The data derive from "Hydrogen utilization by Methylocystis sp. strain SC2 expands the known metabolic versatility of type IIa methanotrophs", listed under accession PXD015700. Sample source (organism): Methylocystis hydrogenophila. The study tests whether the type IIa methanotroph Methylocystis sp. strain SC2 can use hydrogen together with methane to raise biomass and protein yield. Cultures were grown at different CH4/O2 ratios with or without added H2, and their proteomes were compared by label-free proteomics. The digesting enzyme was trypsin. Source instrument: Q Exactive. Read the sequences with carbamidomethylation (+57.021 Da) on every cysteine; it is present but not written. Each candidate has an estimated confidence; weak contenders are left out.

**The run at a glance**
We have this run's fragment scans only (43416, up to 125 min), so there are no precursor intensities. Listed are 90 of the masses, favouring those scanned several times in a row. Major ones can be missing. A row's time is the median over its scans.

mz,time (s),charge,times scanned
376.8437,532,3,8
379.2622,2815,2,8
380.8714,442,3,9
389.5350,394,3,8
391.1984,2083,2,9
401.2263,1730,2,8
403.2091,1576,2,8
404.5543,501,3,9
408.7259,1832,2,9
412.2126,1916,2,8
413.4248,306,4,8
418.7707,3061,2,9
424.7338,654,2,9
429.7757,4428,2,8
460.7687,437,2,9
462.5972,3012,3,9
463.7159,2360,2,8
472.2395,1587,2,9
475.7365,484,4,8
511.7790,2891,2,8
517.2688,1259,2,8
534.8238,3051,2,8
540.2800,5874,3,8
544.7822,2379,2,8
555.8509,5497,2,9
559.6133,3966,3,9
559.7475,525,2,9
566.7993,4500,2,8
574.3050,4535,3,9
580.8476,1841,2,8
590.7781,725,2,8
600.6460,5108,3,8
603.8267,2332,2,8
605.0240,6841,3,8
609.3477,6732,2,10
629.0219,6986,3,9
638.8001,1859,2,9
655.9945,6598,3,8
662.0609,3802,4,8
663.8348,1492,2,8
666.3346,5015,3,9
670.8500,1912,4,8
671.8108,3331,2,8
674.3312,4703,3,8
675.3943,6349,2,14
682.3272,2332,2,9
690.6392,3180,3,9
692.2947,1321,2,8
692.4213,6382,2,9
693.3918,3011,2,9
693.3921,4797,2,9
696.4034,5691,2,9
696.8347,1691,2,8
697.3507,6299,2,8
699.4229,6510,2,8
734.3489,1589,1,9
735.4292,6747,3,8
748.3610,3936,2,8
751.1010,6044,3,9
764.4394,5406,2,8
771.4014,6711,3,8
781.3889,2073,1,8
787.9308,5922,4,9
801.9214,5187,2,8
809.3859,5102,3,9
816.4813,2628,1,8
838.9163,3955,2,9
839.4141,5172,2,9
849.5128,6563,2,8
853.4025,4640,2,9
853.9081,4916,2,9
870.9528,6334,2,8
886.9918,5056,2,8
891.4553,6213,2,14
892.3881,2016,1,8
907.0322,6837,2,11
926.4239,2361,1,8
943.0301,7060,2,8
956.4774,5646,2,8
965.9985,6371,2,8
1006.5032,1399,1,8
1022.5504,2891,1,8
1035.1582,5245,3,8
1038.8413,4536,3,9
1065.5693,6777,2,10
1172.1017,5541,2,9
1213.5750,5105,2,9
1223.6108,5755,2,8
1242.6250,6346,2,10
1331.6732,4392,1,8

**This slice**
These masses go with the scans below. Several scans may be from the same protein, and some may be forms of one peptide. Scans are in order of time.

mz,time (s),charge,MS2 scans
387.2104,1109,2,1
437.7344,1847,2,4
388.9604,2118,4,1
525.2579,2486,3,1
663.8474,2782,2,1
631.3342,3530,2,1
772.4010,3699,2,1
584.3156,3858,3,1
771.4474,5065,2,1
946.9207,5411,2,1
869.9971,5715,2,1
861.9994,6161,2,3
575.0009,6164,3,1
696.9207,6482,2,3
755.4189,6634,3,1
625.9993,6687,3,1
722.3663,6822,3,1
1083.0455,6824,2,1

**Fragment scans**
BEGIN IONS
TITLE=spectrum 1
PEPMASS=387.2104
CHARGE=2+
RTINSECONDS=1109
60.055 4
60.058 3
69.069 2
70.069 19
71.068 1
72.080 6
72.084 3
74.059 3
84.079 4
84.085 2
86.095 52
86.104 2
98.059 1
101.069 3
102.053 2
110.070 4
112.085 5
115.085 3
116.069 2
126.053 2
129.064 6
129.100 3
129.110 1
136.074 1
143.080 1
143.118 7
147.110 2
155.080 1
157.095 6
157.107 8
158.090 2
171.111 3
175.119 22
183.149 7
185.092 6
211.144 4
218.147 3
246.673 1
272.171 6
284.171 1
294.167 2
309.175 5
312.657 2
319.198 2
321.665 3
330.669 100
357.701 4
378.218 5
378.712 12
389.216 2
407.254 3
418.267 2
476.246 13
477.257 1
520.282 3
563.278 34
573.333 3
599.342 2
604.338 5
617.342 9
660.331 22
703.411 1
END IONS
Explained peaks:
72.080 imm. V
86.095 imm. L/I
157.095 internal PS-CO
157.107 y1-H2O
158.090 y1-NH3
175.119 y1
183.149 a2
185.092 internal PS
211.144 b2
321.665 y6-H2O²⁺
330.669 y6²⁺
389.216 y3
476.246 y4
563.278 y5
660.331 y6
ID: IPSSVDR
Match probability: 98%

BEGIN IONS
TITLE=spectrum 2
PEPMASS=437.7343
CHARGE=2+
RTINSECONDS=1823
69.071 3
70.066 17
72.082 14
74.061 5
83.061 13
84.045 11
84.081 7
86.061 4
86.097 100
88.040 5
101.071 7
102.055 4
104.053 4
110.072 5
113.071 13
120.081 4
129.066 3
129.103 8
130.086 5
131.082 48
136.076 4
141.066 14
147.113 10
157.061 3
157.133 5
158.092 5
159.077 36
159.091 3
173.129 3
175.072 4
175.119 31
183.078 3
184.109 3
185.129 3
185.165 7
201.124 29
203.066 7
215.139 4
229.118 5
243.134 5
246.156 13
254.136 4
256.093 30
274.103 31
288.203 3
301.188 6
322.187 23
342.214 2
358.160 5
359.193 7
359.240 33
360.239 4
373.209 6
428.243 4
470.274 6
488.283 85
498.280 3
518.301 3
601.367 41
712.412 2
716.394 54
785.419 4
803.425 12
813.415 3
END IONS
Explained peaks:
84.045 imm. E-H2O
86.097 imm. L/I
88.040 imm. D
102.055 imm. E
131.082 a2
141.066 b2-H2O
157.133 internal IA-CO
158.092 y1-NH3
159.077 b2
175.072 internal SD-CO
175.119 y1
185.129 internal IA
201.124 internal DI-CO
203.066 internal SD
215.139 internal IE-CO
229.118 internal DI
243.134 internal IE
246.156 y2
256.093 b3-H2O
274.103 b3
301.188 y5²⁺
342.214 y3-NH3
358.160 internal DIE
359.240 y3
470.274 y4-H2O
488.283 y4
601.367 y5
716.394 y6
785.419 y7-H2O
803.425 y7
ID: ASDIEIAR
Match probability: 99%

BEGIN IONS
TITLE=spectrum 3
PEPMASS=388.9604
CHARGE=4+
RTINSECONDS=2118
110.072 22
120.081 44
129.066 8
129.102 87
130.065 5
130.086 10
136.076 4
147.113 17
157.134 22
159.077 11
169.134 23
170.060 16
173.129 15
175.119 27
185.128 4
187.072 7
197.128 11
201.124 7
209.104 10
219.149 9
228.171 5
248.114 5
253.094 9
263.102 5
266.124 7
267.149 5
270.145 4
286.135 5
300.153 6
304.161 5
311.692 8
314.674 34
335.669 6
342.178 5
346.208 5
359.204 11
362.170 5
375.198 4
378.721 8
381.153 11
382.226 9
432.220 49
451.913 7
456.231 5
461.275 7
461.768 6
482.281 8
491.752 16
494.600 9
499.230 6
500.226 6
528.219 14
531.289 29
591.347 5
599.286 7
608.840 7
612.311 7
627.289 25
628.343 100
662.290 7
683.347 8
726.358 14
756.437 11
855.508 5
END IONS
Explained peaks:
110.072 imm. H
120.081 imm. F
129.066 b2
169.134 internal PV-CO
175.119 y1
197.128 internal PV
209.104 internal AH
228.171 internal VK
253.094 internal HD
263.102 internal DF
266.124 internal GAH
304.161 y2
314.674 y6²⁺
362.170 internal DFV
375.198 y3
378.721 y7²⁺
381.153 internal GAHD
432.220 y4
451.913 y12³⁺
494.600 y14³⁺
499.230 internal HDFV
531.289 y5
608.840 y11²⁺
628.343 y6
756.437 y7
855.508 y8
ID: AGAHDFVVKPVGAER
Match probability: 99%

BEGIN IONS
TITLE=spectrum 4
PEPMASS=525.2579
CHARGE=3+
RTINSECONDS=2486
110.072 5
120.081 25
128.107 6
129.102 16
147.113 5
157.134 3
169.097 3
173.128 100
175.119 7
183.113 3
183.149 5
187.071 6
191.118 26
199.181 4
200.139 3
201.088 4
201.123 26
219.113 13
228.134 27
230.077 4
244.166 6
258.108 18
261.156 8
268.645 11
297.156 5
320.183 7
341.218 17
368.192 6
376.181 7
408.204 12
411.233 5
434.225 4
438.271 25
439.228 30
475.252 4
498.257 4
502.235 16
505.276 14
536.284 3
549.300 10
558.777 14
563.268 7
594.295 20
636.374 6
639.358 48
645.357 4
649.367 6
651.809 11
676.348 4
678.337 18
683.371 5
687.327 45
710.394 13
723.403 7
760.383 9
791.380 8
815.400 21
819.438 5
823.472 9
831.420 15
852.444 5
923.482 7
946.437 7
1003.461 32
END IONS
Explained peaks:
110.072 imm. H
173.128 a2
175.119 y1
183.113 b2-H2O
187.071 internal AD
201.123 b2
244.166 a3
258.108 internal ADA
408.204 y7²⁺
502.235 y9²⁺
549.300 y5
558.777 y10²⁺
594.295 y11²⁺
651.809 y12²⁺
678.337 y6
687.327 y13²⁺
815.400 y7
946.437 y8
1003.461 y9
ID: TVADAIGMHESTVSR
Match probability: 99%
Likely also present: GKPLATDVDIEGTEK (3+, m/z 524.94): y1 147.113, y4 434.225, y5 563.268, y6 676.348, b7 683.371, y7 791.380

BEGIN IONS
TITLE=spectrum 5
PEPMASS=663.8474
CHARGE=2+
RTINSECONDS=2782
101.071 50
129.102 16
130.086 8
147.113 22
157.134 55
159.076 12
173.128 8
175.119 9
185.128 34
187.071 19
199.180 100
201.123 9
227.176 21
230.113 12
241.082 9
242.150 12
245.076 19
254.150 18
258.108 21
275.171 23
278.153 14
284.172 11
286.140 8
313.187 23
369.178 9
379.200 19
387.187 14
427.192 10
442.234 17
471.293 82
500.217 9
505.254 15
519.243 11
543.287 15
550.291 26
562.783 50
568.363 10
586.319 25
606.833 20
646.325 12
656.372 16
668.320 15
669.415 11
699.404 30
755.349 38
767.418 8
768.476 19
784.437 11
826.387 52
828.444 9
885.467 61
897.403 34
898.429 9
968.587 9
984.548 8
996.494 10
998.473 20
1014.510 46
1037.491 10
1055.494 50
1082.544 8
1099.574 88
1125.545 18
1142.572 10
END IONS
Explained peaks:
101.071 imm. Q
129.102 y1-H2O
130.086 y1-NH3
147.113 y1
157.134 a2
185.128 b2
201.123 y2-NH3
254.150 internal PVG
275.171 y3
313.187 b3
369.178 internal DPVG
442.234 b4
471.293 y5
562.783 y11-H2O²⁺
586.319 y6
699.404 y7
828.444 y8
885.467 y9
996.494 y10-H2O
1014.510 y10
1125.545 y11-NH3
1142.572 y11
ID: ALQEGEIDPVGAK
Match probability: 99%
Likely also present: ASIGTAASYGCIR (2+, m/z 663.82): b2 159.076, y1 175.119, y4 505.254, y5 668.320, y6 755.349, y7 826.387, y9 998.473, y10 1055.494

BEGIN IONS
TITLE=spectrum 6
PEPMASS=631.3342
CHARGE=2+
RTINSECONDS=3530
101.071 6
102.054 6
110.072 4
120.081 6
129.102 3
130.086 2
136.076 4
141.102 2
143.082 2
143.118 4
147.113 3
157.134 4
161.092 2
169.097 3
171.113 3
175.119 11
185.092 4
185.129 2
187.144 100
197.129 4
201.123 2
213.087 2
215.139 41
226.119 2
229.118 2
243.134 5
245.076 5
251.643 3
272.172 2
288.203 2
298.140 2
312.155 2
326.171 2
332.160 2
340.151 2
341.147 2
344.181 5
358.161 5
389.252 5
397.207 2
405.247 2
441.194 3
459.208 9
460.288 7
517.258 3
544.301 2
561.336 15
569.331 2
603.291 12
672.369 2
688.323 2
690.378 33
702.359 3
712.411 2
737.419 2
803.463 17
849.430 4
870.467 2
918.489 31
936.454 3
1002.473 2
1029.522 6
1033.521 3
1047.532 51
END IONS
Explained peaks:
102.054 imm. E
175.119 y1
187.144 a2
197.129 b2-H2O
201.123 internal DI-CO
215.139 b2
229.118 internal DI
243.134 internal LE
245.076 internal ED
288.203 y2
326.171 b3-H2O
340.151 internal LED-H2O
344.181 b3
358.161 internal LED
389.252 y3
441.194 b4-H2O
459.208 b4
460.288 y4
561.336 y5
672.369 y6-H2O
690.378 y6
803.463 y7
918.489 y8
1029.522 y9-H2O
1047.532 y9
ID: TLEDIETATIR
Match probability: 99%

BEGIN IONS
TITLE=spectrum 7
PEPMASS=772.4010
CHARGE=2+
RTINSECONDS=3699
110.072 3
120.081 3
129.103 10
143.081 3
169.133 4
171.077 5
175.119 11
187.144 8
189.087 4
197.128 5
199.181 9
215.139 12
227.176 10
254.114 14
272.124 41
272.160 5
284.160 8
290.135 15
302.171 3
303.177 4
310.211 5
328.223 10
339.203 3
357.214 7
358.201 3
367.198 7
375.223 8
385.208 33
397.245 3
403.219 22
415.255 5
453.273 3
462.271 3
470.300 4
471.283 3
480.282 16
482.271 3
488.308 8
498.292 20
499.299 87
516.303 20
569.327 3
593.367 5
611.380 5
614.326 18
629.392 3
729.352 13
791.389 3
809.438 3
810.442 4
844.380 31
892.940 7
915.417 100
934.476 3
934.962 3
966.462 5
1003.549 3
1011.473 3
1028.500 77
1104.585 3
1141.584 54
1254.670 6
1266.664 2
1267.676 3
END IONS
Explained peaks:
169.133 internal PV-CO
171.077 b2-H2O
175.119 y1
187.144 internal TI-CO
189.087 b2
197.128 internal PV
199.181 internal IL-CO
215.139 internal TI
227.176 internal IL
272.124 b3-H2O
284.160 internal STI-H2O
290.135 b3
302.171 internal STI
303.177 y2
310.211 internal TIL-H2O
328.223 internal TIL
375.223 a4
385.208 b4-H2O
403.219 b4
415.255 internal STIL
482.271 y4-NH3
488.308 a5
498.292 b5-H2O
499.299 y4
516.303 b5
611.380 b6-H2O
614.326 y5
629.392 b6
729.352 y6
844.380 y7
915.417 y8
1011.473 y9-NH3
1028.500 y9
1141.584 y10
1254.670 y11
ID: TSTILIADDDPVQR
Match probability: 99%
Likely also present: TGIIM[Oxidation]GSGGPSTHTLVESADITR (3+, m/z 772.72): b3 272.160, y7 791.389, y9 1003.549, y10 1104.585

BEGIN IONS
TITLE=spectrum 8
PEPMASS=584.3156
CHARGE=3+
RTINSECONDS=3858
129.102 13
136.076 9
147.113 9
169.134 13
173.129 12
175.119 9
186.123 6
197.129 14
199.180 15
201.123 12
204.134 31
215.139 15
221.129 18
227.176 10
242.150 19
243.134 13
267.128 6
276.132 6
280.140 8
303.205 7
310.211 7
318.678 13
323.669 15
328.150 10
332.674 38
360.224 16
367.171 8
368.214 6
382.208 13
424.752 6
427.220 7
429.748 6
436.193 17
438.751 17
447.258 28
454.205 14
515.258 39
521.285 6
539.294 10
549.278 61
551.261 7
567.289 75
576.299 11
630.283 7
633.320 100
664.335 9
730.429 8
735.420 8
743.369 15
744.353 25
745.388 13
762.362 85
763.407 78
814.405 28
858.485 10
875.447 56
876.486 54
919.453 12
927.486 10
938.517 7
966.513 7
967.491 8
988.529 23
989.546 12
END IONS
Explained peaks:
129.102 y1-H2O
147.113 y1
169.134 internal PV-CO
173.129 internal SI-CO
186.123 y2-H2O
197.129 internal PV
199.180 internal LL-CO
201.123 internal SI
204.134 y2
215.139 internal LE-CO
227.176 internal LL
243.134 internal LE
280.140 b3
303.205 y3
310.211 internal IPV
323.669 b7-H2O²⁺
332.674 b7²⁺
360.224 y4
367.171 b4
382.208 b8²⁺
429.748 b9-H2O²⁺
436.193 b5-H2O
438.751 b9²⁺
447.258 y5
454.205 b5
539.294 a6
549.278 b6-H2O
567.289 b6
576.299 y6
633.320 y7
664.335 b7
744.353 y8-H2O
762.362 y8
763.407 b8
858.485 b9-H2O
875.447 y9
876.486 b9
988.529 y10
ID: AAHSSIPVLLEGESGVGK
Match probability: 85%
Runners-up: AAHSSIPVLIEGESGVGK [15%]
The sequence fits with Ile and with Leu.

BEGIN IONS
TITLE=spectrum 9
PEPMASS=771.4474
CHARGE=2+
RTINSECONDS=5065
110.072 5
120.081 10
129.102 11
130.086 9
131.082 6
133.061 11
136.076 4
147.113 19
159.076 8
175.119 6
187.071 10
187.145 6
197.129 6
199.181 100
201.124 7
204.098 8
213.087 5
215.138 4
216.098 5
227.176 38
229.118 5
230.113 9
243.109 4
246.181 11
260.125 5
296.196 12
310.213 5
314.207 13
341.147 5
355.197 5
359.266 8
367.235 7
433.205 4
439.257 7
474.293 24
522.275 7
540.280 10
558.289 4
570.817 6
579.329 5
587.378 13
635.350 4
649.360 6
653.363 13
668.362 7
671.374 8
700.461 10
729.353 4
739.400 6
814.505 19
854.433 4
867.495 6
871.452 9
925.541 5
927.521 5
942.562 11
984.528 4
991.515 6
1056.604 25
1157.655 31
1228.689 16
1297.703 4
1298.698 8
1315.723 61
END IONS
Explained peaks:
129.102 y1-H2O
130.086 y1-NH3
131.082 internal SA-CO
147.113 y1
159.076 internal SA
199.181 a2
201.124 internal IS
216.098 internal TN
227.176 b2
229.118 internal ID
243.109 internal NQ
246.181 y2
260.125 internal SAT
296.196 b3-H2O
314.207 b3
359.266 y3
367.235 b4-H2O
474.293 y4
570.817 y10-NH3²⁺
579.329 y10²⁺
587.378 y5
649.360 y12-H2O²⁺
700.461 y6
814.505 y7
925.541 y8-NH3
942.562 y8
1056.604 y9
1157.655 y10
1228.689 y11
1297.703 y12-H2O
1298.698 y12-NH3
1315.723 y12
ID: LISATNQNLIDLVK
Match probability: 99%

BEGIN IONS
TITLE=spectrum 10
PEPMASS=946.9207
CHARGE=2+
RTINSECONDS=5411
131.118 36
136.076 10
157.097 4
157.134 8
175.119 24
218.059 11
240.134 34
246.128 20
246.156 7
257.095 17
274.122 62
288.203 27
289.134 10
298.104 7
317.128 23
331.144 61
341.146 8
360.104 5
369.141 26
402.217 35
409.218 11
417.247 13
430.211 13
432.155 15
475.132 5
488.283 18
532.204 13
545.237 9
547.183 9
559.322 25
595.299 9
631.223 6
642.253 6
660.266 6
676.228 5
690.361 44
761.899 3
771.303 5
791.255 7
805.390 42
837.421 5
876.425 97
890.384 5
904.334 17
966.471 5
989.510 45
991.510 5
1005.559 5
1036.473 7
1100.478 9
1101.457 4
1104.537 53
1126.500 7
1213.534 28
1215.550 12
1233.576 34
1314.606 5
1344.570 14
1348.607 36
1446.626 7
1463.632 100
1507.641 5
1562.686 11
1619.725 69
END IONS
Explained peaks:
157.097 internal GV
175.119 y1
218.059 internal CG
246.128 a2
274.122 b2
288.203 y2
317.128 internal CGV
331.144 b3
360.104 internal DDE
402.217 a4
417.247 y3
430.211 b4
432.155 internal CGVD
475.132 internal DDED
488.283 y4
545.237 b5
559.322 y5
642.253 b6-H2O
660.266 b6
690.361 y6
771.303 b7-H2O
805.390 y7
876.425 y8
890.384 y16²⁺
904.334 b8
989.510 y9
1104.537 y10
1233.576 y11
1348.607 y12
1463.632 y13
1619.725 y15
ID: LCGVDDEDIADMAAELR
Match probability: 99%

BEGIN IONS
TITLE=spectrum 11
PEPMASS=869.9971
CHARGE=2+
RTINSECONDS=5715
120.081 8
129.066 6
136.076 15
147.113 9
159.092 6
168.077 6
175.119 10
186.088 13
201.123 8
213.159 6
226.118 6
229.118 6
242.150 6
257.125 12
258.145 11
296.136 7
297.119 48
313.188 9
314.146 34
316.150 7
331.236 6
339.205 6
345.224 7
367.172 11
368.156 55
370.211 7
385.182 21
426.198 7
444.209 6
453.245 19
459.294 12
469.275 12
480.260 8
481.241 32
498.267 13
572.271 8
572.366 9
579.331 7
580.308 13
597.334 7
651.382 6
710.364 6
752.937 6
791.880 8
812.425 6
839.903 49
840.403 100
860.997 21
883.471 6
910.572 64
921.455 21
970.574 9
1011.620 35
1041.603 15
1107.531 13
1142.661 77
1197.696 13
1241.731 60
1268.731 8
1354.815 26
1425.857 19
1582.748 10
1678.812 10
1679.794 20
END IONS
Explained peaks:
147.113 y1
168.077 b2-H2O
186.088 b2
213.159 internal LV
226.118 internal PQ
242.150 internal QL
257.125 internal GQA
296.136 b3-H2O
297.119 b3-NH3
313.188 internal QAL
314.146 b3
331.236 y3
339.205 internal PQL
367.172 b4-H2O
368.156 b4-NH3
370.211 internal GQAL
385.182 b4
459.294 y4
480.260 b5-H2O
481.241 b5-NH3
498.267 b5
580.308 b6-NH3
597.334 b6
651.382 internal PQLLQA
710.364 b7-H2O
860.997 prec-H2O²⁺
910.572 y8
1011.620 y9
1142.661 y10
1241.731 y11
1354.815 y12
1425.857 y13
ID: QGQALVMTPQLLQAIK
Match probability: 99%

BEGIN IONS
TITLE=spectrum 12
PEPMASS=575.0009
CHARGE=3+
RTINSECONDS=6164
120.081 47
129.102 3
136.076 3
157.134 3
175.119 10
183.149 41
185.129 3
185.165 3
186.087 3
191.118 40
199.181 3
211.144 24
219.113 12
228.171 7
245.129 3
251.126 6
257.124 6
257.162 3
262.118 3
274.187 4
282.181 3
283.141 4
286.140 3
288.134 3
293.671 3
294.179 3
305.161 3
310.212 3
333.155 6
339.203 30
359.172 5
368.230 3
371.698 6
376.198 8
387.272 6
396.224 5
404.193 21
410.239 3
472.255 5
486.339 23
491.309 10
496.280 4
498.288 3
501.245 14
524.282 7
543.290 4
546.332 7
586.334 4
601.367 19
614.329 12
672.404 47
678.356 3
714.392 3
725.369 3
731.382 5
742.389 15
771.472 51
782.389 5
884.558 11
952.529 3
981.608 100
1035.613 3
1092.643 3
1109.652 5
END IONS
Explained peaks:
120.081 imm. F
175.119 y1
183.149 internal PI-CO
186.087 internal GGA
191.118 a2
211.144 internal PI
219.113 b2
257.162 y2-NH3
262.118 internal FGG
274.187 y2
282.181 internal API
283.141 internal GGAP
286.140 internal VAD
305.161 a4
310.212 internal PLV
333.155 b4
339.203 internal PIQ
376.198 a5
387.272 y3
404.193 b5
410.239 internal APIQ
486.339 y4
491.309 y9²⁺
496.280 internal PLVAD
501.245 b6
546.332 y10-H2O²⁺
586.334 a7
601.367 y5
614.329 b7
672.404 y6
714.392 a8
742.389 b8
771.472 y7
884.558 y8
952.529 b10
981.608 y9
1092.643 y10-NH3
ID: AFGGAPIQPLVADVIVR
Match probability: 99%

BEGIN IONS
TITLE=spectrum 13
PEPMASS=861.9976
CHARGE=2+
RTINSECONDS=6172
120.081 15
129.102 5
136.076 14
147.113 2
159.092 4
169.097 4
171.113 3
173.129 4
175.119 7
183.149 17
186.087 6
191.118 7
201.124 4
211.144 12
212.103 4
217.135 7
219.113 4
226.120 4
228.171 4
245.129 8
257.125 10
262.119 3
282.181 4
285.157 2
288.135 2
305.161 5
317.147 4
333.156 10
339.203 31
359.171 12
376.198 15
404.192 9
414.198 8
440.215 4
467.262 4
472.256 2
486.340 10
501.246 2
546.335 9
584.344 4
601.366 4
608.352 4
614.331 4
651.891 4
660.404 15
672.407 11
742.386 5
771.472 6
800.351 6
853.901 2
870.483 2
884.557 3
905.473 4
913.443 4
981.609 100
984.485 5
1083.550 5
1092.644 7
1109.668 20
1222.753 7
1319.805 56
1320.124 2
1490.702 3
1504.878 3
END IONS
The same neutral mass as scan 12, in a different charge state and at about the same time. Recurring here: scan 12's b8, y1, y4, y5, y6, y7, y8 and y9.
Explained peaks:
120.081 imm. F
169.097 internal AP
171.113 internal VA
175.119 y1
183.149 internal PI-CO
186.087 internal GGA
191.118 a2
211.144 internal PI
219.113 b2
226.120 internal QP
262.119 internal FGG
282.181 internal API
305.161 a4
333.156 b4
339.203 internal PIQ
376.198 a5
404.192 b5
486.340 y4
501.246 b6
546.335 y10-H2O²⁺
584.344 y5-NH3
601.366 y5
614.331 b7
651.891 y12-NH3²⁺
660.404 y12²⁺
672.407 y6
742.386 b8
771.472 y7
884.557 y8
981.609 y9
1092.644 y10-NH3
1109.668 y10
1222.753 y11
1319.805 y12
1504.878 y15
ID: AFGGAPIQPLVADVIVR
Match probability: 99%

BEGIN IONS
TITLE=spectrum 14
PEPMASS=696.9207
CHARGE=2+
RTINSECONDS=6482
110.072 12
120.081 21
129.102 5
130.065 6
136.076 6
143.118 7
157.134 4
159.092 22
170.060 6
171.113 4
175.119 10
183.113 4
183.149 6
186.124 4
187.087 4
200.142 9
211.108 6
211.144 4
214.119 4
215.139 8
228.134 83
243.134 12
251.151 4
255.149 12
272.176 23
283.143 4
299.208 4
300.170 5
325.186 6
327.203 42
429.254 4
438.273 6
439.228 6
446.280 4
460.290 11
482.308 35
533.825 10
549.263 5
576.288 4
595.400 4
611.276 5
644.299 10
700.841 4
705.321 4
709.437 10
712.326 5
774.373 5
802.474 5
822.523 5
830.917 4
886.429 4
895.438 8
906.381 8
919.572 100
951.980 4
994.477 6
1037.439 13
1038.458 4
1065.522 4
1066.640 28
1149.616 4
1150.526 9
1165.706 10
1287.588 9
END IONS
Explained peaks:
120.081 imm. F
175.119 y1
183.149 internal PI-CO
186.124 internal NV-CO
200.142 a2
211.108 b2-NH3
211.144 internal PI
214.119 internal NV
228.134 b2
299.208 a3
325.186 internal PIN
327.203 b3
438.273 internal PINI
460.290 y8²⁺
482.308 y4
533.825 y9²⁺
709.437 y6
822.523 y7
919.572 y8
1066.640 y9
1165.706 y10
ID: LNVFPINIPPLR
Match probability: 98%

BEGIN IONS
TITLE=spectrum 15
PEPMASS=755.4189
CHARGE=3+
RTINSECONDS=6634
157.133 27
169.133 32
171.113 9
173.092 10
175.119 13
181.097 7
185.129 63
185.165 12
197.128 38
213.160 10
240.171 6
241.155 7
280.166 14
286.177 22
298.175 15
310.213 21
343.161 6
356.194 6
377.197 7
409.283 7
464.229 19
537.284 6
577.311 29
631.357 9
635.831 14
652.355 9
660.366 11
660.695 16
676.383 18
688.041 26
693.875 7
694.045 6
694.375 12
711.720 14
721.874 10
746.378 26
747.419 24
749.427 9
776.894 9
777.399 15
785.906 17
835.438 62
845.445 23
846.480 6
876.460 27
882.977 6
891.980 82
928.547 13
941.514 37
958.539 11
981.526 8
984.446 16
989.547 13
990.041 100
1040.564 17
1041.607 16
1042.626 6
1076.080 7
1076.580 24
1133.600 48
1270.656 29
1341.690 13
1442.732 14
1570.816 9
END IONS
Explained peaks:
157.133 a2
169.133 internal PV-CO
171.113 internal AV
173.092 internal AT
175.119 y1
185.129 b2
185.165 internal VI-CO
197.128 internal PV
213.160 internal VI
280.166 internal TPV-H2O
286.177 b3
298.175 internal TPV
310.213 internal PVI
377.197 y3
409.283 internal PVIV
464.229 y4
577.311 y5
635.831 y12²⁺
660.366 y19³⁺
660.695 y19³⁺+i
676.383 y6
694.045 y20³⁺
694.375 y20³⁺+i
721.874 y14²⁺
747.419 y7
776.894 y15-H2O²⁺
777.399 y15-H2O²⁺+i
785.906 y15²⁺
835.438 y16²⁺
876.460 y8
882.977 y17-H2O²⁺
891.980 y17²⁺
941.514 y18²⁺
981.526 y19-NH3²⁺
989.547 y9
990.041 y19²⁺
1040.564 y20²⁺
1076.080 y21²⁺
1076.580 y10
1133.600 y11
1270.656 y12
1341.690 y13
1442.732 y14
ID: LATPVIVQTAHGSIEAVISAMR
Match probability: 99%

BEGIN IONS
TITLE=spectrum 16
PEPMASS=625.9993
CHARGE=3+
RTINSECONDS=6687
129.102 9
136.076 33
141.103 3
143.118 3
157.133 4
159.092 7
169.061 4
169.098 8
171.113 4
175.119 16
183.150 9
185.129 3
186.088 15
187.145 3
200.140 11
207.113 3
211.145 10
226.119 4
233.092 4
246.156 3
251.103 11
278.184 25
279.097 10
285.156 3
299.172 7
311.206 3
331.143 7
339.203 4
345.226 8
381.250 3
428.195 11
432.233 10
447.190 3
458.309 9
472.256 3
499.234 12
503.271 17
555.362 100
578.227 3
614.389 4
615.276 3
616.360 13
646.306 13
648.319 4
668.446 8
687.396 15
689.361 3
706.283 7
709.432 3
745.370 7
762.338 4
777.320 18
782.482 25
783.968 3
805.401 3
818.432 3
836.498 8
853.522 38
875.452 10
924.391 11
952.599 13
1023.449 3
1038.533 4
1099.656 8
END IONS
Explained peaks:
136.076 imm. Y
141.103 internal PA-CO
143.118 internal VA-CO
169.098 internal PA
171.113 internal VA
175.119 y1
183.150 internal LP-CO
186.088 internal AN
211.145 internal LP
246.156 y2
251.103 a2
278.184 y5²⁺
279.097 b2
285.156 internal VAN
299.172 internal ANL
331.143 internal AMQ
345.226 y3
381.250 internal PLVA
428.195 internal PAMQ
447.190 b4
458.309 y4
499.234 internal PAMQA
555.362 y5
578.227 b5
646.306 internal PAMQAF
668.446 y6
706.283 b6
777.320 b7
782.482 y7
836.498 y8-NH3
853.522 y8
924.391 b8
952.599 y9
1023.449 b9
1099.656 y10
ID: YDPAMQAFVANLPLVAR
Match probability: 99%

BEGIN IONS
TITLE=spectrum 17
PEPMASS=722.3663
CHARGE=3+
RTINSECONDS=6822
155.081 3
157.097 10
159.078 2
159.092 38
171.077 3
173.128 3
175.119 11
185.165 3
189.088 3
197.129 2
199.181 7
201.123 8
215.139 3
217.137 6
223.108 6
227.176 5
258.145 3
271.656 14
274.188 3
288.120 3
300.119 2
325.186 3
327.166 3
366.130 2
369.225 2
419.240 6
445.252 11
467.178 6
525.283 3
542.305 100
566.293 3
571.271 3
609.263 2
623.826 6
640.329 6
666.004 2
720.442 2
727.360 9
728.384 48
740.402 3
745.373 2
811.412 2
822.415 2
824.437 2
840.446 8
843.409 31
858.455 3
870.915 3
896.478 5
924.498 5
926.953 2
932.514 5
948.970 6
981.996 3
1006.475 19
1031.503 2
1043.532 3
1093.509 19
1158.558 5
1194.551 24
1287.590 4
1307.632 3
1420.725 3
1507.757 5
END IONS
Explained peaks:
155.081 internal PG
157.097 b2
159.092 imm. W
171.077 internal TS-H2O
173.128 internal VT-CO
175.119 y1
189.088 internal TS
197.129 internal LT-H2O
199.181 internal LL-CO
201.123 internal VT
215.139 internal LT
227.176 internal LL
258.145 b3
271.656 y5²⁺
274.188 y2
288.120 internal SEA
327.166 b4-H2O
366.130 internal SYD
445.252 y4
467.178 internal TSYD
525.283 y5-NH3
542.305 y5
640.329 b7-H2O
727.360 b8-H2O
728.384 y6
745.373 b8
840.446 b9-H2O
843.409 y7
858.455 b9
1006.475 y8
1093.509 y9
1194.551 y10
1307.632 y11
1420.725 y12
1507.757 y13
ID: GVTSEALSLLTSYDWPGNVR
Match probability: 99%

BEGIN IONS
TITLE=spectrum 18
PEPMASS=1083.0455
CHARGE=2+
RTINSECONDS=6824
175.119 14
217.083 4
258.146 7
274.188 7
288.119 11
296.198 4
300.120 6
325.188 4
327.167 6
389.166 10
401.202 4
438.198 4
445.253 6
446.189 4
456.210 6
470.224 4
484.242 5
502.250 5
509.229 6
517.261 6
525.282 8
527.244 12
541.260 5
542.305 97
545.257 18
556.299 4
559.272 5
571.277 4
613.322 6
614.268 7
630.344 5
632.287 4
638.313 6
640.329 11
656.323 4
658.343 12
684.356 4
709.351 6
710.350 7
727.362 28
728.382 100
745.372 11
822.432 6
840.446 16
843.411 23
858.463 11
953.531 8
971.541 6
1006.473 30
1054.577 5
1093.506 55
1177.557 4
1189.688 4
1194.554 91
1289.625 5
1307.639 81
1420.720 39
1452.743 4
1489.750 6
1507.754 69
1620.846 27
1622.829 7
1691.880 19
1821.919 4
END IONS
Same neutral mass as scan 17, in a different charge state and at about the same time. Shared peaks include that scan's y6, y7, y8, y9, y10, y11, y12 and y13.
Explained peaks:
175.119 y1
217.083 internal SE
258.146 b3
274.188 y2
288.119 internal SEA
327.167 b4-H2O
389.166 internal TSEA
401.202 internal SEAL
445.253 y4
456.210 b5-H2O
517.261 a6
525.282 y5-NH3
527.244 b6-H2O
542.305 y5
545.257 b6
630.344 a7
640.329 b7-H2O
658.343 b7
727.362 b8-H2O
728.382 y6
745.372 b8
840.446 b9-H2O
843.411 y7
858.463 b9
953.531 b10-H2O
971.541 b10
1006.473 y8
1054.577 b11-H2O
1093.506 y9
1194.554 y10
1289.625 y11-H2O
1307.639 y11
1420.720 y12
1489.750 y13-H2O
1507.754 y13
1620.846 y14
1691.880 y15
ID: GVTSEALSLLTSYDWPGNVR
Match probability: 99%

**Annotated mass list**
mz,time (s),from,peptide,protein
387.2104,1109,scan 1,IPSSVDR,rpoN
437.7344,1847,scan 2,ASDIEIAR,rpoN
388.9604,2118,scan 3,AGAHDFVVKPVGAER,DNA-binding transcriptional regulator NtrC (A0A3G8M3C9)
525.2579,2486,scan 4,TVADAIGMHESTVSR,rpoN
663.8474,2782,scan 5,ALQEGEIDPVGAK,DNA-binding transcriptional regulator NtrC (A0A3G8M3C9)
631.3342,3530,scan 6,TLEDIETATIR,DNA-binding transcriptional regulator NtrC (A0A3G8M3C9)
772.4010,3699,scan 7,TSTILIADDDPVQR,DNA-binding transcriptional regulator NtrC (A0A3G8M3C9)
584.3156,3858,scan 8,AAHSSIPVLLEGESGVGK,DNA-binding transcriptional regulator NtrC (A0A3G8M3C9)
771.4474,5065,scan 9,LISATNQNLIDLVK,DNA-binding transcriptional regulator NtrC (A0A3G8M3C9)
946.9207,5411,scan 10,LCGVDDEDIADMAAELR,rpoN
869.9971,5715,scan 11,QGQALVMTPQLLQAIK,rpoN
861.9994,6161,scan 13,AFGGAPIQPLVADVIVR,rpoN
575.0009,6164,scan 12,AFGGAPIQPLVADVIVR,rpoN
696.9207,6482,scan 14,LNVFPINIPPLR,DNA-binding transcriptional regulator NtrC (A0A3G8M3C9)
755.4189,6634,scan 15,LATPVIVQTAHGSIEAVISAMR,DNA-binding transcriptional regulator NtrC (A0A3G8M3C9)
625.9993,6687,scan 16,YDPAMQAFVANLPLVAR,rpoN
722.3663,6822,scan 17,GVTSEALSLLTSYDWPGNVR,DNA-binding transcriptional regulator NtrC (A0A3G8M3C9)
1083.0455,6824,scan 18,GVTSEALSLLTSYDWPGNVR,DNA-binding transcriptional regulator NtrC (A0A3G8M3C9)

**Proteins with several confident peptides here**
- Scans 1, 2, 4, 10, 11, 12, 13 and 16: 7 peptides of RNA polymerase sigma-54 factor (rpoN, A0ABX6EIQ9, Methylocystis rosea). These scans cover residues 11-26, 245-261, 270-286, 295-311, 403-417, 483-490 and 502-508 of its 521 residues.
- Scans 3, 5, 6, 7, 8, 9, 14, 15, 17 and 18: 9 peptides of DNA-binding transcriptional regulator NtrC (EHO51_00945, A0A3G8M3C9, Methylocystis rosea). These scans cover residues 2-15, 76-112, 163-180, 261-273, 282-295, 307-318, 345-364 and 441-451 of its 500 residues.